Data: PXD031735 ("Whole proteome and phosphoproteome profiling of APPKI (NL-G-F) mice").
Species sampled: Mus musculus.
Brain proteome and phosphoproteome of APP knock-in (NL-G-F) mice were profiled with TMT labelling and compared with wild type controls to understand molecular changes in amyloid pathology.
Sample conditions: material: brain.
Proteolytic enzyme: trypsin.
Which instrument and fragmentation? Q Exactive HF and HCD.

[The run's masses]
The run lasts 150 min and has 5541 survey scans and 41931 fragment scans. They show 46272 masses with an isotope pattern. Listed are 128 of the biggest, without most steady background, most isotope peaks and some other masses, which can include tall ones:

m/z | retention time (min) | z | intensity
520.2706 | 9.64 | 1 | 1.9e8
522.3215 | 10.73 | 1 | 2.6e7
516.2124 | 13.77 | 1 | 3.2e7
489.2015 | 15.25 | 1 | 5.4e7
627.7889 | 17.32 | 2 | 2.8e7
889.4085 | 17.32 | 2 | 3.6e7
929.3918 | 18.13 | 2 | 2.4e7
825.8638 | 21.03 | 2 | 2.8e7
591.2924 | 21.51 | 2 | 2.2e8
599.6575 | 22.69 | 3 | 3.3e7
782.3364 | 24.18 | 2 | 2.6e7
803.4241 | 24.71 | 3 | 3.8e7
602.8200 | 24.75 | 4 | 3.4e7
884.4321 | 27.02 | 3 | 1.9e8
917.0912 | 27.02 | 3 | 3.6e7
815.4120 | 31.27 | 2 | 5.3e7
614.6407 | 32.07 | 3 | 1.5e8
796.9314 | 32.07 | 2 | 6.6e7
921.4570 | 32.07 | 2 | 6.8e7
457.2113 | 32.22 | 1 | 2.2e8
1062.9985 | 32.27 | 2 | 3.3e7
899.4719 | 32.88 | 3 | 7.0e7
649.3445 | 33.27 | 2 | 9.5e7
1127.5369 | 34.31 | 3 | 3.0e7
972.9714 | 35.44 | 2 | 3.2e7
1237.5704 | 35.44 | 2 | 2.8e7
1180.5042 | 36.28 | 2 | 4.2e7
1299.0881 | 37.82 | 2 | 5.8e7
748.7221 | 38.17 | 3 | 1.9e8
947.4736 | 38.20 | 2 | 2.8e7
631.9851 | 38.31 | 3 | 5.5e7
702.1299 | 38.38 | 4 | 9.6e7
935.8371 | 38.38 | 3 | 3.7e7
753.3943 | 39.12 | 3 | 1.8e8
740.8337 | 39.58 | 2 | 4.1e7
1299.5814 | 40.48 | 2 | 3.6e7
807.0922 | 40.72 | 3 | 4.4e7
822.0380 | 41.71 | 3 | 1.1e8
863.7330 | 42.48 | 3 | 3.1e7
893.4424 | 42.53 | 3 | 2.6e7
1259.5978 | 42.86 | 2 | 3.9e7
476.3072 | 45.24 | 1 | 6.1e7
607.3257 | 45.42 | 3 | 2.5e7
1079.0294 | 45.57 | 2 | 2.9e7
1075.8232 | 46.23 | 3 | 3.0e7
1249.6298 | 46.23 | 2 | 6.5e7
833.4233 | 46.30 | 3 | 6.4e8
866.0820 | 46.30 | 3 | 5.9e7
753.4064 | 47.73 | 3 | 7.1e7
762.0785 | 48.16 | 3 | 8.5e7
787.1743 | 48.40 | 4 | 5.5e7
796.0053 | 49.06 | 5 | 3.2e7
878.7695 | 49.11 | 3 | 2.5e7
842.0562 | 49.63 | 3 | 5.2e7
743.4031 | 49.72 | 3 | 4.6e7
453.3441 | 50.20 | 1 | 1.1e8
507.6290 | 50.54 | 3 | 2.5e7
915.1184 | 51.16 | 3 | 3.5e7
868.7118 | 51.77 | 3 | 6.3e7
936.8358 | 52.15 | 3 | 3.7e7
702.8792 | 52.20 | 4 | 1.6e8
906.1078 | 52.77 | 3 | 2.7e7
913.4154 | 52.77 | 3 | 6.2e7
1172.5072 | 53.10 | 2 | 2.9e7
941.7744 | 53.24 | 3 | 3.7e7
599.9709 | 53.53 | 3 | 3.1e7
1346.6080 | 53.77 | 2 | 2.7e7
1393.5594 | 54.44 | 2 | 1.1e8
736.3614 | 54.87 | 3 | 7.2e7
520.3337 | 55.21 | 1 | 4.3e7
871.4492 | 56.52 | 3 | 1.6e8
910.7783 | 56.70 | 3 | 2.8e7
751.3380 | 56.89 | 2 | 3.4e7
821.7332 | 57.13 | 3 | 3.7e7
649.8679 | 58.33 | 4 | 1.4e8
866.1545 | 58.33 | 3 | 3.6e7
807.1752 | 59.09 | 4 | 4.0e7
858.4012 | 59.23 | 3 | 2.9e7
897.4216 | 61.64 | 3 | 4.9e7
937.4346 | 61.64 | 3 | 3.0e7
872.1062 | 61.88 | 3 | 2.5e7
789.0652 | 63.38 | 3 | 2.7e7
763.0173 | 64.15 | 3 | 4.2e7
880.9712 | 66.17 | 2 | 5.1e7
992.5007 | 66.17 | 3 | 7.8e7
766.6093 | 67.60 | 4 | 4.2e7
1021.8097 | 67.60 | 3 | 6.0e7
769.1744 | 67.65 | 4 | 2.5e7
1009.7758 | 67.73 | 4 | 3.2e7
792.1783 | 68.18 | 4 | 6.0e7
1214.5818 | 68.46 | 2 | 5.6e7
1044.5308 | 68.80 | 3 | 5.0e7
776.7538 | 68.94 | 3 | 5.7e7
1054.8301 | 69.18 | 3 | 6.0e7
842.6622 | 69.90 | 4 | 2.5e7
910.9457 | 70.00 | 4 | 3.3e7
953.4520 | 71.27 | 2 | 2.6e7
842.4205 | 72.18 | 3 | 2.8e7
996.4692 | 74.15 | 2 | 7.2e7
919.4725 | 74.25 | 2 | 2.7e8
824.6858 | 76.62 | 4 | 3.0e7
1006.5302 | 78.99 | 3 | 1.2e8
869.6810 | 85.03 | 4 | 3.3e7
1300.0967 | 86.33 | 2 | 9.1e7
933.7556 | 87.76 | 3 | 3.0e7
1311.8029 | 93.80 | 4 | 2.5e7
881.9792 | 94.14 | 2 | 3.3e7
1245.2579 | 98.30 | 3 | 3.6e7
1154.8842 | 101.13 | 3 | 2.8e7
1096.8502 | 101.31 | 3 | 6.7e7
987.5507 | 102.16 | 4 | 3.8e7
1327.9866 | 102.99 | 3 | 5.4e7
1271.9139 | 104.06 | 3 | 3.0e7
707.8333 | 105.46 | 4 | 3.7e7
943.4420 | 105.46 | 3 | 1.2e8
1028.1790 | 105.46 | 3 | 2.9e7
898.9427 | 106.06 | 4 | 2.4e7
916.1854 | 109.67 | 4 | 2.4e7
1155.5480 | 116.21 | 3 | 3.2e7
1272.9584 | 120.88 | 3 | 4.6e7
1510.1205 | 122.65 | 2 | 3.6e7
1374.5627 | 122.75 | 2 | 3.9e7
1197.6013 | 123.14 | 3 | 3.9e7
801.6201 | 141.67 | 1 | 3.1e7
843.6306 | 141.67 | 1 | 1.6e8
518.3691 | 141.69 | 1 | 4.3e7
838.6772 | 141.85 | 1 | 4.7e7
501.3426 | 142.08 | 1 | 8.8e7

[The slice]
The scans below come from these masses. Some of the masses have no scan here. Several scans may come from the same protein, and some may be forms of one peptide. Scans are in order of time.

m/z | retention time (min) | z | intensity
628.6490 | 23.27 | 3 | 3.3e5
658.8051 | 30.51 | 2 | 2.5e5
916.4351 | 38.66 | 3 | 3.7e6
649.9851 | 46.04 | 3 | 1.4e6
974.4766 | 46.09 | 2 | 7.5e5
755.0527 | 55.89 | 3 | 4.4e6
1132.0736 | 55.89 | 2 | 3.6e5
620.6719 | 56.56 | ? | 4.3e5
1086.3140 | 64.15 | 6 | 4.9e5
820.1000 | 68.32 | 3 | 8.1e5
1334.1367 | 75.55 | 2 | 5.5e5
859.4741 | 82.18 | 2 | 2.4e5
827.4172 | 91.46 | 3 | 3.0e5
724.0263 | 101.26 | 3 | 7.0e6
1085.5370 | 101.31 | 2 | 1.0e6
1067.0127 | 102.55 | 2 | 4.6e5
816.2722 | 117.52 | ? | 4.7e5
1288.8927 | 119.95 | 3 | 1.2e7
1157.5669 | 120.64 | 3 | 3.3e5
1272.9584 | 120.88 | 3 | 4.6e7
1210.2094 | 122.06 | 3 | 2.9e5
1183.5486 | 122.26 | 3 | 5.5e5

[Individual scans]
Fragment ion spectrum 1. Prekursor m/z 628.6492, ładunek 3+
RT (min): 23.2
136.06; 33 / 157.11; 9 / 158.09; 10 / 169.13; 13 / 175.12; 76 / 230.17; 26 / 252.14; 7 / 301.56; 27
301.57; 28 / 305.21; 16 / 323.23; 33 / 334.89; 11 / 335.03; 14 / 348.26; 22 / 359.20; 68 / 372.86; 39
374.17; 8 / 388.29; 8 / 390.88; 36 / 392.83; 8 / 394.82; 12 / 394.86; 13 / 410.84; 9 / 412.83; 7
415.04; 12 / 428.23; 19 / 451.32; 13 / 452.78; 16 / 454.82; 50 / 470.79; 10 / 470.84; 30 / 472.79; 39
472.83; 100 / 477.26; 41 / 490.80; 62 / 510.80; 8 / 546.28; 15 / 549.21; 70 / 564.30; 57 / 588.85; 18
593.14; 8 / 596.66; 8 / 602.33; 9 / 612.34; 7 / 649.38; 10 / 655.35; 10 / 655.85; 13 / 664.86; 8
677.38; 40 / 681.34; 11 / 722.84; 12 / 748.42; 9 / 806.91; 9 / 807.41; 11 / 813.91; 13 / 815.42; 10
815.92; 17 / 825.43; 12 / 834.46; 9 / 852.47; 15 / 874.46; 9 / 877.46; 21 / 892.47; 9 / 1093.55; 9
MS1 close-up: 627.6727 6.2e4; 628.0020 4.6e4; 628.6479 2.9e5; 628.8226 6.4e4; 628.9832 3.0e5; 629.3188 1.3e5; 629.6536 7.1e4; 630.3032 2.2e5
Identified fragments: 175.12: y1 +R; 359.20: y3 +PS; 477.26: b2 +[TMTpro]-GD; 564.30: b3 +S; 677.38: b4 +L; 748.42: b5 +A; 892.47: b7 +GS; 157.11: y1-H2O; 158.09: y1-NH3; 428.23: y4-H3PO4; 655.35: y13-H3PO4++; 546.28: b3-H2O; 874.46: b7-H2O; 649.38: a4; 305.21: cleaved tag; 655.85: y13-H3PO4++ M+1
Sequence: [TMTpro]-GDSLAGSPVNRS[Phospho]PSR, probability 95%

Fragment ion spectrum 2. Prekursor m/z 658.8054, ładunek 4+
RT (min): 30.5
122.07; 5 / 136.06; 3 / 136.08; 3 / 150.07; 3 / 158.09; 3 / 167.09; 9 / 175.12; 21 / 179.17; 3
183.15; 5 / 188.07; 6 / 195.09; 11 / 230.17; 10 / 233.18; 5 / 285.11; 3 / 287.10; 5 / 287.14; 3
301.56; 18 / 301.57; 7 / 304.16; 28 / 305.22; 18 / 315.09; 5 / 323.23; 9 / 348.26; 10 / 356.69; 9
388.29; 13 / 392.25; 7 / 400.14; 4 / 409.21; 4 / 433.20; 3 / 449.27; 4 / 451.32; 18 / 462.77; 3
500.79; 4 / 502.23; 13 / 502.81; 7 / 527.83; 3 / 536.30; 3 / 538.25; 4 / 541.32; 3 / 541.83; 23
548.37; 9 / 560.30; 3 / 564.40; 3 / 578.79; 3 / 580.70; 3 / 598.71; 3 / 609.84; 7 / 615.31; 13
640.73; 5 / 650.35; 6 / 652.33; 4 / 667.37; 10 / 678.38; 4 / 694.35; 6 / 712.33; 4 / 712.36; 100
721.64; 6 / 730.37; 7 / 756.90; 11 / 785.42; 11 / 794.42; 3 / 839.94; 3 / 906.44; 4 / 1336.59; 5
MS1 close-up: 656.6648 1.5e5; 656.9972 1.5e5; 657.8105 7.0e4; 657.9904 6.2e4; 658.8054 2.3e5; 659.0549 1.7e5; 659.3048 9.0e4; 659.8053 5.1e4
Identified fragments: 175.12: y1 +R; 304.16: y2 +E; 433.20: y3 +E; 392.25: b1 +[TMTpro]-S; 449.27: b2 +G; 536.30: b3 +S; 650.35: b4 +N; 541.83: b5++ +K[TMTpro]; 158.09: y1-NH3; 287.14: y2-NH3; 502.23: y4-H3PO4; 615.31: y5-H3PO4; 712.36: y6-H3PO4; 356.69: y6-H3PO4++; 906.44: y8-H3PO4; 794.42: b10-H3PO4++; 167.09: int(GH-CO); 195.09: int(GH); 136.08: Imm-Y; 305.22: cleaved tag
Sequence: [TMTpro]-SGSNK[TMTpro]SS[Phospho]YEGHPLS[Phospho]EER, probability 50% or [TMTpro]-SGSNK[TMTpro]S[Phospho]SYEGHPLS[Phospho]EER, probability 35% or [TMTpro]-SGSNK[TMTpro]SSY[Phospho]EGHPLS[Phospho]EER, probability 10%
The peaks do not settle the modification site.

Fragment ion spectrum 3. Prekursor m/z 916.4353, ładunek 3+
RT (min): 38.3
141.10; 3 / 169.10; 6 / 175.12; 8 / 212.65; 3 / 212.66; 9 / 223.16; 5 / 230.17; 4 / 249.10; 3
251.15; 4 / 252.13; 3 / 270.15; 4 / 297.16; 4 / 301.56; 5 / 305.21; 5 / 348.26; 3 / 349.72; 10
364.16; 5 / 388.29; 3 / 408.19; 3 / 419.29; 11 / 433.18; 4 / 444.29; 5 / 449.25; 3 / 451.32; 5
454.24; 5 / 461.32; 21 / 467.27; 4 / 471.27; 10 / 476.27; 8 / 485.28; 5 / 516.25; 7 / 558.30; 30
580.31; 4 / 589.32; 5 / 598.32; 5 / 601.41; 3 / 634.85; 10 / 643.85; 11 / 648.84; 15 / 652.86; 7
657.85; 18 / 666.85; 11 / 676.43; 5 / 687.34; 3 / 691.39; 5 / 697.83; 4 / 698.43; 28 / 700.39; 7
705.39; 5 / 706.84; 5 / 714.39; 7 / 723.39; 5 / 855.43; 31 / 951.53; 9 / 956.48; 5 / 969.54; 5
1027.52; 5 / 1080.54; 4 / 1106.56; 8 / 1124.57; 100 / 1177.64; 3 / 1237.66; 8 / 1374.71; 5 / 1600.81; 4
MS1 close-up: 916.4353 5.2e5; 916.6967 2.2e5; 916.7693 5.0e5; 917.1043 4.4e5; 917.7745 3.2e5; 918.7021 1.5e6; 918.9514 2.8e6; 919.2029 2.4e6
Identified fragments: 175.12: y1 +R; 471.27: y4 +PAQ; 558.30: y5 +S; 687.34: y6 +E; 855.43: y8 +PA; 956.48: y9 +T; 1027.52: y10 +A; 1124.57: y11 +P; 1237.66: y12 +L; 1374.71: y13 +H; 1600.81: y15 +PE; 461.32: b1 +[TMTpro]-R; 454.24: y4-NH3; 1106.56: y11-H2O; 698.43: b4-H3PO4; 349.72: b4-H3PO4++; 706.84: b10-H3PO4++; 601.41: a3; 141.10: int(PA-CO); 169.10: int(PA); 223.16: int(HL-CO); 251.15: int(HL); 252.13: int(PAT-H2O); 270.15: int(PAT); 297.16: int(PAQ); 364.16: int(PEH); 305.21: cleaved tag
Sequence: [TMTpro]-RPAS[Phospho]PSS[Phospho]PEHLPATPAESPAQR, probability 75% or [TMTpro]-RPAS[Phospho]PS[Phospho]SPEHLPATPAESPAQR, probability 20%
The peaks do not settle the modification site.

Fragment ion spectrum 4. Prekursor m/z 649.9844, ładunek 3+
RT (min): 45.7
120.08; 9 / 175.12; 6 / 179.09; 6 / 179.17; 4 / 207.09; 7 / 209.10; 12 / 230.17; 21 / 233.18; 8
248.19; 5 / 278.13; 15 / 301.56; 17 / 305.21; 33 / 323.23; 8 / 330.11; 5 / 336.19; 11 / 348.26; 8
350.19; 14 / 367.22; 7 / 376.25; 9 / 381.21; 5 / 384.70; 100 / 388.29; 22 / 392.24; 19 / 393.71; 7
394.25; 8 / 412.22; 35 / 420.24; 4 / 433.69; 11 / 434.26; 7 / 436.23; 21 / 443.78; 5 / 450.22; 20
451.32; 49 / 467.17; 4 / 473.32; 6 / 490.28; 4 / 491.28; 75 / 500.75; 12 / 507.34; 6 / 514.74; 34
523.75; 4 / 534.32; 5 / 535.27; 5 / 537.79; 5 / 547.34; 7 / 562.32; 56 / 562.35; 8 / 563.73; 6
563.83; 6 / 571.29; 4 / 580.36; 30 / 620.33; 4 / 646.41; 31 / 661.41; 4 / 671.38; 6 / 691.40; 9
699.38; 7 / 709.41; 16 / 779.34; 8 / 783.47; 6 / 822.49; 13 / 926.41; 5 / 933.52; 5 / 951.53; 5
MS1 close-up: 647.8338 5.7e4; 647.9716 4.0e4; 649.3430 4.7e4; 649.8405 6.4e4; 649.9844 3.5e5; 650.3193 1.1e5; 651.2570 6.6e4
Identified fragments: 451.32: y1 +K[TMTpro]; 580.36: y2 +E; 709.41: y3 +E; 822.49: y4 +L; 951.53: y5 +E; 376.25: b1 +[TMTpro]-A; 491.28: b2 +D; 562.32: b3 +A; 699.38: b4 +H; 350.19: b4++; 433.69: b5++ +S[Phospho]; 563.73: b7++ +ME; 562.35: y2-H2O; 691.40: y3-H2O; 933.52: y5-H2O; 384.70: b5-H3PO4++; 450.22: b6-H3PO4++; 514.74: b7-H3PO4++; 571.29: b8-H3PO4++; 348.26: a1; 534.32: a3; 671.38: a4; 209.10: int(AH); 305.21: cleaved tag
Sequence: [TMTpro]-ADAHS[Phospho]MELEEK[TMTpro], probability 99%

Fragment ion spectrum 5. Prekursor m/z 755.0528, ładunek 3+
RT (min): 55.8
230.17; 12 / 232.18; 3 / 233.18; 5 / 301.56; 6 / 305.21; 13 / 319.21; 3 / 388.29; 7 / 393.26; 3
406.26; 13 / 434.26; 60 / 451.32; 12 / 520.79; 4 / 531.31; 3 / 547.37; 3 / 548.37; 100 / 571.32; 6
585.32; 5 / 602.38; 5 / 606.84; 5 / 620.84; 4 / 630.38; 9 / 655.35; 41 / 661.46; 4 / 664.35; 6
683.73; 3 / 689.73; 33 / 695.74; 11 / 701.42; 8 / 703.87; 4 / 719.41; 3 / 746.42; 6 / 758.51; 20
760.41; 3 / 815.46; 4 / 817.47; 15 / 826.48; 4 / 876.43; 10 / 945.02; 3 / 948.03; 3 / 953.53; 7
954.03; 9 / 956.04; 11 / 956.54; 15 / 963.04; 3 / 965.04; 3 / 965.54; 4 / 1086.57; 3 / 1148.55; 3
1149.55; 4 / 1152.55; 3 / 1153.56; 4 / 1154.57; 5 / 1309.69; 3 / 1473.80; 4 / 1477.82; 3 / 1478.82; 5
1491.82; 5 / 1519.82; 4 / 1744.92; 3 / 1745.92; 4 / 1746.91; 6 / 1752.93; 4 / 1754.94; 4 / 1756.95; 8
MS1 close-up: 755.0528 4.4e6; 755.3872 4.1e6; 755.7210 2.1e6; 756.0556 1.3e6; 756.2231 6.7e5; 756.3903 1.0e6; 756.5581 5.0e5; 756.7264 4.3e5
Identified fragments: 451.32: y1 +K[TMTpro]; 548.37: y2 +P; 661.46: y3 +L; 758.51: y4 +P; 434.26: b1 +[TMTpro]-E; 531.31: b2 +P; 630.38: b3 +V; 701.42: b4 +A; 815.46: b5 +N; 520.79: b7-H3PO4++; 585.32: b8-H3PO4++; 620.84: b9-H3PO4++; 406.26: a1; 602.38: a3; 305.21: cleaved tag
Sequence: [TMTpro]-EPVANS[Phospho]REAS[Phospho]PLPK[TMTpro], probability 99%

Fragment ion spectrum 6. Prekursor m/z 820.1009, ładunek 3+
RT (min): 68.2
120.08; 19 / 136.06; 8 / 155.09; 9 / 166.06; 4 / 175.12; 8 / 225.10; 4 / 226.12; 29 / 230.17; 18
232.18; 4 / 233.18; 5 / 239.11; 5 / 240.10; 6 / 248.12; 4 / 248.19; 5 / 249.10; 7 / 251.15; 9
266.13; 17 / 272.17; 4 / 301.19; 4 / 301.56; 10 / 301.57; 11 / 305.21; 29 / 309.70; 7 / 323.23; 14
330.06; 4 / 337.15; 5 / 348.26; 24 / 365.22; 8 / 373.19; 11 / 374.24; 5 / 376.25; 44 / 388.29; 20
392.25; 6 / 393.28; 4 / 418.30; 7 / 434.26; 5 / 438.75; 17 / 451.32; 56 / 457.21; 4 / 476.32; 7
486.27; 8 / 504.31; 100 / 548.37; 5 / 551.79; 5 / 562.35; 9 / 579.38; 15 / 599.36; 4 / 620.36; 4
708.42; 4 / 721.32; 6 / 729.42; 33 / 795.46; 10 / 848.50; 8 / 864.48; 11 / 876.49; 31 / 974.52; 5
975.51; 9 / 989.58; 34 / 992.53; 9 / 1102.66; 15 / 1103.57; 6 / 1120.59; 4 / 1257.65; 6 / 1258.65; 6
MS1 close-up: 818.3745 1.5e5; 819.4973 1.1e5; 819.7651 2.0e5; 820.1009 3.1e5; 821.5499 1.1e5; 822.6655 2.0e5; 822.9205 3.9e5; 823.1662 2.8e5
Identified fragments: 451.32: y1 +K[TMTpro]; 579.38: y2 +Q; 708.42: y3 +E; 795.46: y4 +S; 376.25: b1 +[TMTpro]-A; 504.31: b2 +Q; 729.42: b4 +PQ; 876.49: b5 +F; 989.58: b6 +L; 1102.66: b7 +I; 620.36: b8++ +H; 562.35: y2-NH3; 864.48: y5-H3PO4; 992.53: y6-H3PO4; 1120.59: y7-H3PO4; 1257.65: y8-H3PO4; 348.26: a1; 476.32: a2; 848.50: a5; 226.12: int(QP); 251.15: int(IH); 266.13: int(HQ); 373.19: int(PQF); 486.27: int(PQFL); 599.36: int(PQFLI); 120.08: Imm-F; 305.21: cleaved tag; 1258.65: y8-H3PO4 M+1
Sequence: [TMTpro]-AQPQFLIHQQS[Phospho]SEQK[TMTpro] via the M+1 peak, probability 95% or [TMTpro]-AQPQFLIHQQSS[Phospho]EQK[TMTpro] via the M+1 peak, probability 5%
The peaks do not settle the modification site.

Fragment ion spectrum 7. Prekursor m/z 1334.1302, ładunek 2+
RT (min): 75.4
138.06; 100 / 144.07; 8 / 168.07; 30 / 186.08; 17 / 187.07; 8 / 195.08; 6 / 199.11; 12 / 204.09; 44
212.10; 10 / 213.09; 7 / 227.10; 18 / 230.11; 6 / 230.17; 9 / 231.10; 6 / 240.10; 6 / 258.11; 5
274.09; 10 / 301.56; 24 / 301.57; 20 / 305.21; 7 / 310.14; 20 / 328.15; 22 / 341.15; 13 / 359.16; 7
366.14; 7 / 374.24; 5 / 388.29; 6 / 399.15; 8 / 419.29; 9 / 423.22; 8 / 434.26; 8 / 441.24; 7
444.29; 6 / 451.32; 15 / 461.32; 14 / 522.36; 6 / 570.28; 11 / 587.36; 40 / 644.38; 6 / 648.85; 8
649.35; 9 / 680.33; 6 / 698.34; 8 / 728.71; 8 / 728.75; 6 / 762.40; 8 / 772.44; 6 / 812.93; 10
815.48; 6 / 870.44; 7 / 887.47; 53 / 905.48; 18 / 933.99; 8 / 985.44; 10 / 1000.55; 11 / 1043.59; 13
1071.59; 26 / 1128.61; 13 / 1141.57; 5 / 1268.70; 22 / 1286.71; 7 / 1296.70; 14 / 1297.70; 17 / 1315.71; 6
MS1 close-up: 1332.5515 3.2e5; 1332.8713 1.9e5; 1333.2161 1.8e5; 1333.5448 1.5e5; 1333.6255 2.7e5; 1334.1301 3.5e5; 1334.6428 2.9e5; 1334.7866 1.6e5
Identified fragments: 461.32: b1 +[TMTpro]-R; 985.44: b6; 199.11: y2-H2O; 587.36: b3-H3PO4; 644.38: b4-H3PO4; 772.44: b5-H3PO4; 887.47: b6-H3PO4; 1000.55: b7-H3PO4; 1071.59: b8-H3PO4; 1128.61: b9-H3PO4; 1296.70: b11-H3PO4; 648.85: b11-H3PO4++; 212.10: int(GAT-H2O); 230.11: int(GAT); 240.10: int(EGA-H2O); 258.11: int(EGA); 310.14: int(PET-H2O); 328.15: int(PET); 341.15: int(EQT-H2O); 359.16: int(EQT); 441.24: int(PETL); 570.28: int(PETLE); 698.34: int(PETLEQ); 305.21: cleaved tag; 649.35: b11-H3PO4++ M+1; 1297.70: b11-H3PO4 M+1
Sequence: [TMTpro]-RGS[Phospho]GQDLAGPAPETLEQTEGATP via the M+1 peak, probability 80% or something unlisted, probability 20%

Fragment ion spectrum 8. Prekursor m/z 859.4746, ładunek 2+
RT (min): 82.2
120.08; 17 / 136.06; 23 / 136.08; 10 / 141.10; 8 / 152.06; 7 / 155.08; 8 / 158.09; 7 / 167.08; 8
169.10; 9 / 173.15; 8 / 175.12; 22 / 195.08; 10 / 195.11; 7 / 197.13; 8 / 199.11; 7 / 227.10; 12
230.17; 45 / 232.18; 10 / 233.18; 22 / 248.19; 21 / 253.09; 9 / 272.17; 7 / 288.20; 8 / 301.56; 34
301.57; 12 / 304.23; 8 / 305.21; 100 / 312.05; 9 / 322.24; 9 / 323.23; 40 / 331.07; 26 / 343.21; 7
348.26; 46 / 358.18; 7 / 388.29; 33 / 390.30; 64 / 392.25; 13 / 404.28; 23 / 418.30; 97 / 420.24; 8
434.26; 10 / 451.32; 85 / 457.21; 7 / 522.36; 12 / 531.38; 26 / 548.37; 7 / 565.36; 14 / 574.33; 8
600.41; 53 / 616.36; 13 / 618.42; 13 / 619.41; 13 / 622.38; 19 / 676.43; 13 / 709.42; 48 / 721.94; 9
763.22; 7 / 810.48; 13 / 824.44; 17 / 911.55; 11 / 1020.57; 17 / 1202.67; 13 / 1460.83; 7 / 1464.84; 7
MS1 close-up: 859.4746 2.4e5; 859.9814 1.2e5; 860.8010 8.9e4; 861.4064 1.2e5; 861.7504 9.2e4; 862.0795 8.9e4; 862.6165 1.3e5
Identified fragments: 451.32: y1 +K[TMTpro]; 565.36: y2 +N; 622.38: y3 +G; 709.42: y4 +S; 824.44: y5 +D; 1020.57: y7 +PV; 418.30: b1 +[TMTpro]-I; 531.38: b2 +L; 1202.67: y9-H3PO4; 600.41: b3-H3PO4; 911.55: b6-H3PO4; 390.30: a1; 810.48: p-H3PO4++; 305.21: cleaved tag
Sequence: [TMTpro]-ILS[Phospho]PVDSGNK[TMTpro], probability 99%

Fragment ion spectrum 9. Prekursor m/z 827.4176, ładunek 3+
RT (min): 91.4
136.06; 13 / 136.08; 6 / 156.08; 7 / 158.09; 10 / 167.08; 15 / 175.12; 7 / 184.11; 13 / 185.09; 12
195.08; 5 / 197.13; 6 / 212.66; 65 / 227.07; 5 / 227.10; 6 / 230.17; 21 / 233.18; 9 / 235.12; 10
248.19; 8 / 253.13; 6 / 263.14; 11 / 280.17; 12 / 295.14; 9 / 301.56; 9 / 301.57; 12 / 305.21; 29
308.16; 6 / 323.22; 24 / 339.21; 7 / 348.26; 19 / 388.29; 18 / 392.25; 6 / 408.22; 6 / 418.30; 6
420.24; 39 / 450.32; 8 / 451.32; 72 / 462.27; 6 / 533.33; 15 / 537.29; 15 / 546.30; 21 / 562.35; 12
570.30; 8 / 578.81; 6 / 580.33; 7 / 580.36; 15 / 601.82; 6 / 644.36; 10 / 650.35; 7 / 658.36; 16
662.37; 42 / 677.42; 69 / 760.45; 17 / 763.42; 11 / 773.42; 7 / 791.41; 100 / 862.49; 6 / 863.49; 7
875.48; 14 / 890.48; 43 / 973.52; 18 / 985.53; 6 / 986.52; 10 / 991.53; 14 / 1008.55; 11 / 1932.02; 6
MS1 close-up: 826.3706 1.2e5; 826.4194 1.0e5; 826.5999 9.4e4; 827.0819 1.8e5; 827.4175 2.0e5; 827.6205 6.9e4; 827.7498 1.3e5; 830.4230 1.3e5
Identified fragments: 451.32: y1 +K[TMTpro]; 580.36: y2 +E; 677.42: y3 +P; 339.21: y3++; 420.24: b1 +[TMTpro]-D; 533.33: b2 +L; 662.37: b3 +E; 791.41: b4 +E; 890.48: b5 +V; 991.53: b6 +T; 562.35: y2-H2O; 760.45: y4-H3PO4; 875.48: y5-H3PO4; 644.36: b3-H2O; 973.52: b6-H2O; 392.25: a1; 763.42: a4; 862.49: a5; 227.10: int(PE); 305.21: cleaved tag; 863.49: a5 M+1
Sequence: [TMTpro]-DLEEVTM[Oxidation]QLQDT[Phospho]PEK[TMTpro], probability 90%

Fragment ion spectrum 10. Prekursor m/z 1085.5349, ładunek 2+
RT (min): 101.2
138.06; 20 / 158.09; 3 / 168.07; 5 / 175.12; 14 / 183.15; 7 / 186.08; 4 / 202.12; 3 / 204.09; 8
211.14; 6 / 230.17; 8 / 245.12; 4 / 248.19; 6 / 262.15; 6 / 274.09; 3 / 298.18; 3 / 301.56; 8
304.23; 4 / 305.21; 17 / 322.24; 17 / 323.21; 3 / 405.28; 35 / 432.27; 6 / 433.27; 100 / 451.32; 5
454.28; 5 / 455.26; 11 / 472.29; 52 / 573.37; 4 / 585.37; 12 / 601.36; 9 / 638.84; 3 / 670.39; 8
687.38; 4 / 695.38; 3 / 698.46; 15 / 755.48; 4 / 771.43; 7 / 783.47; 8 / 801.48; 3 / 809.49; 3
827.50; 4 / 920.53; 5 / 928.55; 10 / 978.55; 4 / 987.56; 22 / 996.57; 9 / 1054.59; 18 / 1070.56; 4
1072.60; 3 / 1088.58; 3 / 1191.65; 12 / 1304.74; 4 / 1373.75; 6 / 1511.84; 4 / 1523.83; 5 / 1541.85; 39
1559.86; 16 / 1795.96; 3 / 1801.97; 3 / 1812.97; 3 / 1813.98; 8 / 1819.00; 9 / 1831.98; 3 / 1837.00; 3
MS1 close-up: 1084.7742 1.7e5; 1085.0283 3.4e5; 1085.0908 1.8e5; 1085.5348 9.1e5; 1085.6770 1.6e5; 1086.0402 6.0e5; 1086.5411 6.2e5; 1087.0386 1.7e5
Identified fragments: 175.12: y1 +R; 262.15: y2 +S; 472.29: y4 +PL; 585.37: y5 +L; 698.46: y6 +L; 827.50: y7 +E; 928.55: y8 +T; 433.27: b1 +[TMTpro]-Q; 601.36: b3 +PA; 158.09: y1-NH3; 245.12: y2-NH3; 454.28: y4-H2O; 455.26: y4-NH3; 809.49: y7-H2O; 1054.59: y10-H3PO4; 1191.65: y11-H3PO4; 1304.74: y12-H3PO4; 670.39: b4-H3PO4; 783.47: b5-H3PO4; 920.53: b6-H3PO4; 405.28: a1; 573.37: a3; 183.15: int(LP-CO); 211.14: int(LP); 298.18: int(PLS); 305.21: cleaved tag
Sequence: [TMTpro]-QPAS[Phospho]LHGS[Phospho]TELLPLSR, probability 95%

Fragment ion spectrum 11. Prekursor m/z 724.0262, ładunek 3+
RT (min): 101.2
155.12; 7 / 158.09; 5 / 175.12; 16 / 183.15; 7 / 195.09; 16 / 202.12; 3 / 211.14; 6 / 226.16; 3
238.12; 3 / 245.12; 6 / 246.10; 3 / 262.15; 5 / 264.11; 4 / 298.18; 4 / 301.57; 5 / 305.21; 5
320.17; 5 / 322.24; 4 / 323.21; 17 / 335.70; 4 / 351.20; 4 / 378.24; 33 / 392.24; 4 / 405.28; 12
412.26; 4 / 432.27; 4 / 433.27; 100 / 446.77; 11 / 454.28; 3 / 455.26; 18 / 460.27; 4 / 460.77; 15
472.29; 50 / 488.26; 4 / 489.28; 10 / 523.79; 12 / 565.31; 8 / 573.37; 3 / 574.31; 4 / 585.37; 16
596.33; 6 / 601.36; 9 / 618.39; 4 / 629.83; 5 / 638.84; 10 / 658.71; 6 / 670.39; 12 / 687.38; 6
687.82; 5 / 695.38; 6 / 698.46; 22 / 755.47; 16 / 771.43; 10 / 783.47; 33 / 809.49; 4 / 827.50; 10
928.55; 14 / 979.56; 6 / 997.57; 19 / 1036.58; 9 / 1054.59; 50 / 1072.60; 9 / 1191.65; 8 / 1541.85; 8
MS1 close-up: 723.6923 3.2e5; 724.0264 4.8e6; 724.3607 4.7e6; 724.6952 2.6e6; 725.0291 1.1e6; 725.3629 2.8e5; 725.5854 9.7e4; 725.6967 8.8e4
The same neutral mass as scan 10, at another charge and at about the same time. Shared peaks include that scan's b3, y1, y2, y4, y5, y6, y7 and y8.
Identified fragments: 175.12: y1 +R; 262.15: y2 +S; 472.29: y4 +PL; 585.37: y5 +L; 698.46: y6 +L; 827.50: y7 +E; 928.55: y8 +T; 433.27: b1 +[TMTpro]-Q; 601.36: b3 +PA; 158.09: y1-NH3; 245.12: y2-NH3; 454.28: y4-H2O; 455.26: y4-NH3; 809.49: y7-H2O; 997.57: y9-H3PO4; 1054.59: y10-H3PO4; 1191.65: y11-H3PO4; 596.33: y11-H3PO4++; 670.39: b4-H3PO4; 783.47: b5-H3PO4; 460.77: b6-H3PO4++; 489.28: b7-H3PO4++; 687.82: b10-H3PO4++; 405.28: a1; 573.37: a3; 183.15: int(LP-CO); 195.09: int(HG); 211.14: int(LP); 298.18: int(PLS); 305.21: cleaved tag
Sequence: [TMTpro]-QPAS[Phospho]LHGS[Phospho]TELLPLSR, probability 95%

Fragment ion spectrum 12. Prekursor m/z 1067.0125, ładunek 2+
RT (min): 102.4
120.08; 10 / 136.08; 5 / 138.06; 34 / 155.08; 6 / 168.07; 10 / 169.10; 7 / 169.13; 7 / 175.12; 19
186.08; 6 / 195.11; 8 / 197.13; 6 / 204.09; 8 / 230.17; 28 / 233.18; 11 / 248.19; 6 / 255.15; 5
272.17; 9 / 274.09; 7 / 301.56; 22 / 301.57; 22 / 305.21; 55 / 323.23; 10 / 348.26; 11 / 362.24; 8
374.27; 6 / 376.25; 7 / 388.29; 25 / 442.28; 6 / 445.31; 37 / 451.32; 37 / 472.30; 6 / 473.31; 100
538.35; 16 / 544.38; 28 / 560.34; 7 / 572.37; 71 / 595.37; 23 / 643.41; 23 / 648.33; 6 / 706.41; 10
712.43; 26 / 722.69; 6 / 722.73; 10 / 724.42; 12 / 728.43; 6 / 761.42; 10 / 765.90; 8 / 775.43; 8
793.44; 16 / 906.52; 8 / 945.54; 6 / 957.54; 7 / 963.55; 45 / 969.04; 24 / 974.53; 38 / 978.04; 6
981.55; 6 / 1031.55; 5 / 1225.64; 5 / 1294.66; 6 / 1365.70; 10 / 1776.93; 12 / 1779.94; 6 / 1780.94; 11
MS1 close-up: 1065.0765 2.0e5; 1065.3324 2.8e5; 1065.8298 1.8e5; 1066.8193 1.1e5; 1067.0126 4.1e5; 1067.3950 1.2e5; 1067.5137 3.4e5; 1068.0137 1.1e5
Identified fragments: no assignments
Sequence: none found

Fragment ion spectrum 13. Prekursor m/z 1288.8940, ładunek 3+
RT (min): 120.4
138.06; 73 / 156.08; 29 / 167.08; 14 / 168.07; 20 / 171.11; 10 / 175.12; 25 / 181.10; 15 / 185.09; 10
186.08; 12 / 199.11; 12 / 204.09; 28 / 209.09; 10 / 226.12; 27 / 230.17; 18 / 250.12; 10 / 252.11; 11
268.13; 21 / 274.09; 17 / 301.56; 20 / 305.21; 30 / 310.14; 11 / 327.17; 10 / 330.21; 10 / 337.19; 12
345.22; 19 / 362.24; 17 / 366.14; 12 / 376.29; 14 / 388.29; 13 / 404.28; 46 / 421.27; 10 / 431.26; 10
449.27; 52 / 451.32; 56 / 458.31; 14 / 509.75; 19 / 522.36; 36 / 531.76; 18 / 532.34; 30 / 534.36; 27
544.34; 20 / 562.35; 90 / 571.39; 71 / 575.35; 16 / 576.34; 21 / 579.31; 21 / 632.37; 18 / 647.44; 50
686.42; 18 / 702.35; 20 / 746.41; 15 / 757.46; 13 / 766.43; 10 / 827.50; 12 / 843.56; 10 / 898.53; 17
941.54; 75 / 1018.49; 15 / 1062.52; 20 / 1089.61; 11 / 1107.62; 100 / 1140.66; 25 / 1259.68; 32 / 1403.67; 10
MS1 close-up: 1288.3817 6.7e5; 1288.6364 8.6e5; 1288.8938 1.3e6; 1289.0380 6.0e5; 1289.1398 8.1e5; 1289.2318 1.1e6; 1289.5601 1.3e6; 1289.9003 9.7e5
Identified fragments: 175.12: y1 +R; 345.22: y3 +GL; 458.31: y4 +L; 571.39: y5 +L; 686.42: y6 +D; 757.46: y7 +A; 941.54: y9 +PS; 576.34: b2 +[TMTpro]-RD; 1107.62: y11-H3PO4; 746.41: b4-H3PO4; 1062.52: b7-H3PO4; 531.76: b7-H3PO4++; 702.35: b11-H3PO4++; 305.21: cleaved tag
Sequence: [TMTpro]-RDT[Phospho]SSNDINGGVEPT[Phospho]PS[Phospho]TVSTPS[Phospho]PSADLLGLR, probability 50% or [TMTpro]-RDT[Phospho]SSNDINGGVEPT[Phospho]PST[Phospho]VSTPS[Phospho]PSADLLGLR, probability 25% or [TMTpro]-RDT[Phospho]SSNDINGGVEPTPS[Phospho]T[Phospho]VSTPS[Phospho]PSADLLGLR, probability 10% or something unlisted, probability 15%
The peaks do not settle the modification site.

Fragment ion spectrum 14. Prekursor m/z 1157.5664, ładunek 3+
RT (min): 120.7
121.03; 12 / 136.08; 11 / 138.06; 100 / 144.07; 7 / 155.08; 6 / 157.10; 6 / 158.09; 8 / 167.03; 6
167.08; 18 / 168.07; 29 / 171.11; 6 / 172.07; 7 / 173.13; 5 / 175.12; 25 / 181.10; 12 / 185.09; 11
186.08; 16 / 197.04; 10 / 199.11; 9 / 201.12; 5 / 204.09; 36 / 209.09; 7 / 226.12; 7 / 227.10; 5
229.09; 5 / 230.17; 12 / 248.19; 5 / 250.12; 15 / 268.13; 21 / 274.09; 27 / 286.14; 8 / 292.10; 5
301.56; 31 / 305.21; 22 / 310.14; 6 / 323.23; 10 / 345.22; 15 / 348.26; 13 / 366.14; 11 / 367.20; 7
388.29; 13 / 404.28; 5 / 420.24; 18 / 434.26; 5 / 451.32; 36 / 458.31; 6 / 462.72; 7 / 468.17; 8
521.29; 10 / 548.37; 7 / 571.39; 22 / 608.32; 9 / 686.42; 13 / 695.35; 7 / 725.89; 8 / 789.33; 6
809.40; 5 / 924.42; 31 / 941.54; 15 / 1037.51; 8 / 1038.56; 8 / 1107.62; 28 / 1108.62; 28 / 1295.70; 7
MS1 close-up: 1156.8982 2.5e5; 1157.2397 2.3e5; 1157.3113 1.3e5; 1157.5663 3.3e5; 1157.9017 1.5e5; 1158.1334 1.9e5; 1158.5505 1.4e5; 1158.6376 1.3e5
Identified fragments: 175.12: y1 +R; 345.22: y3 +GL; 458.31: y4 +L; 571.39: y5 +L; 686.42: y6 +D; 941.54: y9 +PSA; 420.24: b1 +[TMTpro]-D; 521.29: b2 +T; 608.32: b3 +S; 695.35: b4 +S; 809.40: b5 +N; 924.42: b6 +D; 1037.51: b7 +I; 158.09: y1-NH3; 1107.62: y11-H3PO4; 1295.70: y13-H3PO4; 229.09: int(NGG); 268.13: int(GVE-H2O); 286.14: int(GVE); 305.21: cleaved tag; 1108.62: y11-H3PO4 M+1
Sequence: [TMTpro]-DTSSNDINGGVEPTPSTVSTPS[Phospho]PSADLLGLR via the M+2 peak, probability 85% or [TMTpro]-DTSSNDINGGVEPTPSTVST[Phospho]PSPSADLLGLR via the M+2 peak, probability 5%
The peaks do not settle the modification site.

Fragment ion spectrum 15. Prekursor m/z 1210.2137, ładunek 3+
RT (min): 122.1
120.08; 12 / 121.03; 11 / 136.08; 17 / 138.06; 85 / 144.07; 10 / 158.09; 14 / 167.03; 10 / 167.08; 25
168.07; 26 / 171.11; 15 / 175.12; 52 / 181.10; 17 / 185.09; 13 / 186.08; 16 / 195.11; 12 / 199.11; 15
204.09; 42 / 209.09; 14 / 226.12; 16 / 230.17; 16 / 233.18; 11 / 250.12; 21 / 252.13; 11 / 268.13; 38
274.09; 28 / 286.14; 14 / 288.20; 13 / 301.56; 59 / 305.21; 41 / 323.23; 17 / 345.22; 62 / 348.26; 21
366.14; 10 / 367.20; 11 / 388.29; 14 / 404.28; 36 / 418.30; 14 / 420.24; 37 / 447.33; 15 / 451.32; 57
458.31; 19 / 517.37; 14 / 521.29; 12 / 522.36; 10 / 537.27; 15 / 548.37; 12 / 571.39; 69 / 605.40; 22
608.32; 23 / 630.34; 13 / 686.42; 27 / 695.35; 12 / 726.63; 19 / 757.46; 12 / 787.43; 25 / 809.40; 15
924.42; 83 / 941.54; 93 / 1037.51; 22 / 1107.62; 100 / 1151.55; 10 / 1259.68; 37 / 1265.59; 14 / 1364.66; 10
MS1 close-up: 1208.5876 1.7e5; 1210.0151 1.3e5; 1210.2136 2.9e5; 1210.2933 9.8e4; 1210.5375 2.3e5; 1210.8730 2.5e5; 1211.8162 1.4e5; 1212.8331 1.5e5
Identified fragments: 175.12: y1 +R; 288.20: y2 +L; 345.22: y3 +G; 458.31: y4 +L; 571.39: y5 +L; 686.42: y6 +D; 757.46: y7 +A; 941.54: y9 +PS; 420.24: b1 +[TMTpro]-D; 521.29: b2 +T; 608.32: b3 +S; 695.35: b4 +S; 809.40: b5 +N; 924.42: b6 +D; 1037.51: b7 +I; 1151.55: b8 +N; 1265.59: b10 +GG; 1364.66: b11 +V; 158.09: y1-NH3; 1107.62: y11-H3PO4; 167.08: int(PS-H2O); 171.11: int(LG); 185.09: int(PS); 268.13: int(GVE-H2O); 286.14: int(GVE); 305.21: cleaved tag
Sequence: [TMTpro]-DTSSNDINGGVEPT[Phospho]PSTVST[Phospho]PS[Phospho]PSADLLGLR, probability 30% or [TMTpro]-DTSSNDINGGVEPTPSTVS[Phospho]T[Phospho]PS[Phospho]PSADLLGLR, probability 15% or [TMTpro]-DTSSNDINGGVEPT[Phospho]PSTVS[Phospho]TPS[Phospho]PSADLLGLR, probability 10% or [TMTpro]-DTSSNDINGGVEPTPS[Phospho]TVST[Phospho]PS[Phospho]PSADLLGLR, probability 10% or something unlisted, probability 35%
The peaks do not settle the modification site.

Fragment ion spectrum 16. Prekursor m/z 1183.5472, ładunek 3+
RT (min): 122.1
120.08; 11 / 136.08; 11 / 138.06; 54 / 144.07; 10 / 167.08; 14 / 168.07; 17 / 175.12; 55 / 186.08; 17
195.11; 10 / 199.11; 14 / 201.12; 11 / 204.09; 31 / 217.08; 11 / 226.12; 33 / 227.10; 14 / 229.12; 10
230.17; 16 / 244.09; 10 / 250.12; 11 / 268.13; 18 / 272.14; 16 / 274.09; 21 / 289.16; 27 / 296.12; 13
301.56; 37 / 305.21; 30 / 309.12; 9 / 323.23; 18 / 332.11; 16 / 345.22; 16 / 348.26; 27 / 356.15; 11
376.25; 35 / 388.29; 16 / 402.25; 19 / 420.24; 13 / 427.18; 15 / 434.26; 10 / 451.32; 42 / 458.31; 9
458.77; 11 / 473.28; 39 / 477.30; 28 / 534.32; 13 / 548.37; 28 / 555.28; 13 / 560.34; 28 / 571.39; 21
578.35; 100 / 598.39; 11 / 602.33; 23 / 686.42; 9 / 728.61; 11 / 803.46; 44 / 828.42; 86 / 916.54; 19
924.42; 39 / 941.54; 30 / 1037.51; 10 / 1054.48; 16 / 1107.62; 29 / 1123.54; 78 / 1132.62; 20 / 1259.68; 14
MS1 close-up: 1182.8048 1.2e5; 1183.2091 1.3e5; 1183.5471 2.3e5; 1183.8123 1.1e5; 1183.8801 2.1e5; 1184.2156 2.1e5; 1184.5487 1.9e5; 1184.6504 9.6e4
Identified fragments: 175.12: y1 +R; 345.22: y3 +GL; 458.31: y4 +L; 571.39: y5 +L; 686.42: y6 +D; 941.54: y9 +PSA; 420.24: b1 +[TMTpro]-D; 924.42: b6; 1037.51: b7 +I; 1107.62: y11-H3PO4; 305.21: cleaved tag
Sequence: [TMTpro]-DTSSNDINGGVEPTPSTVST[Phospho]PS[Phospho]PSADLLGLR, probability 40% or [TMTpro]-DTSSNDINGGVEPTPSTVS[Phospho]TPS[Phospho]PSADLLGLR, probability 15% or [TMTpro]-DTSSNDINGGVEPT[Phospho]PSTVSTPS[Phospho]PSADLLGLR, probability 15% or [TMTpro]-DTSSNDINGGVEPTPS[Phospho]TVSTPS[Phospho]PSADLLGLR, probability 5% or something unlisted, probability 25%
The peaks do not settle the modification site.

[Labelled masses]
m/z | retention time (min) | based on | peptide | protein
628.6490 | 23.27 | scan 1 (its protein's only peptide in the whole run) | [TMTpro]-GDSLAGSPVNRS[Phospho]PSR | Cnnm1 (rests on one peptide)
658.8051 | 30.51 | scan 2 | [TMTpro]-SGSNK[TMTpro]SS[Phospho]YEGHPLS[Phospho]EER (site uncertain) | Chgb
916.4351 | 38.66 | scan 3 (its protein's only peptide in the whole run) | [TMTpro]-RPAS[Phospho]PSS[Phospho]PEHLPATPAESPAQR (site uncertain) | Suds3 (rests on one peptide)
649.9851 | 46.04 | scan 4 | [TMTpro]-ADAHS[Phospho]MELEEK[TMTpro] | Chgb
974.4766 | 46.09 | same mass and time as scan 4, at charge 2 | [TMTpro]-ADAHS[Phospho]MELEEK[TMTpro] | Chgb
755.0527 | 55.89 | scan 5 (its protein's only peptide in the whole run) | [TMTpro]-EPVANS[Phospho]REAS[Phospho]PLPK[TMTpro] | Znf532 (rests on one peptide)
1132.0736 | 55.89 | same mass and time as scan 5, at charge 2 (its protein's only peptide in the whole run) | [TMTpro]-EPVANS[Phospho]REAS[Phospho]PLPK[TMTpro] | Znf532 (rests on one peptide)
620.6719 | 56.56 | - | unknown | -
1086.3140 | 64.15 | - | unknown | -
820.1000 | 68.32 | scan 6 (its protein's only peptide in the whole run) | [TMTpro]-AQPQFLIHQQS[Phospho]SEQK[TMTpro] via the M+1 peak (site uncertain) | Ankrd50 (rests on one peptide)
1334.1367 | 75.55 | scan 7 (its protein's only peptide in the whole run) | [TMTpro]-RGS[Phospho]GQDLAGPAPETLEQTEGATP via the M+1 peak (uncertain) | Pde7b, if the peptide is right (rests on one peptide)
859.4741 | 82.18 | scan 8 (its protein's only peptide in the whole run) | [TMTpro]-ILS[Phospho]PVDSGNK[TMTpro] | Sptb (rests on one peptide)
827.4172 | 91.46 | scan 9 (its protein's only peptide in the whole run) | [TMTpro]-DLEEVTM[Oxidation]QLQDT[Phospho]PEK[TMTpro] | Gabbr2 (rests on one peptide)
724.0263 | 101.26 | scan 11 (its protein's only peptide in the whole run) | [TMTpro]-QPAS[Phospho]LHGS[Phospho]TELLPLSR | Rabep2 (rests on one peptide)
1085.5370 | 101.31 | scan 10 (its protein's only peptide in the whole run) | [TMTpro]-QPAS[Phospho]LHGS[Phospho]TELLPLSR | Rabep2 (rests on one peptide)
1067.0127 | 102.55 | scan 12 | unknown | -
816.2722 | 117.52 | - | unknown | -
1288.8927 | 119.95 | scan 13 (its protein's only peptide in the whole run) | [TMTpro]-RDT[Phospho]SSNDINGGVEPT[Phospho]PS[Phospho]TVSTPS[Phospho]PSADLLGLR (site uncertain) | Ap2a1 (rests on one peptide)
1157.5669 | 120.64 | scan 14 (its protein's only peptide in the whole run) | [TMTpro]-DTSSNDINGGVEPTPSTVSTPS[Phospho]PSADLLGLR via the M+2 peak (site uncertain) | Ap2a1 (rests on one peptide)
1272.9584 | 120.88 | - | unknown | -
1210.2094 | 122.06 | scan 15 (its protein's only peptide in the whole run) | [TMTpro]-DTSSNDINGGVEPT[Phospho]PSTVST[Phospho]PS[Phospho]PSADLLGLR (only a guess) | Ap2a1, if the peptide is right (rests on one peptide)
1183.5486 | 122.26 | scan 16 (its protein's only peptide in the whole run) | [TMTpro]-DTSSNDINGGVEPTPSTVST[Phospho]PS[Phospho]PSADLLGLR (only a guess) | Ap2a1, if the peptide is right (rests on one peptide)

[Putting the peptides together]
- Scans 2 and 4: 2 peptides of Secretogranin-1 (Chgb, P16014). These scans cover residues 216-226 and 295-311 of its 677 residues.
- Scans 13 and 14: 2 peptides of AP-2 complex subunit alpha-1 (Ap2a1, P17426). These scans cover residues 633-664 of its 977 residues. Scans 15 and 16 may belong here too.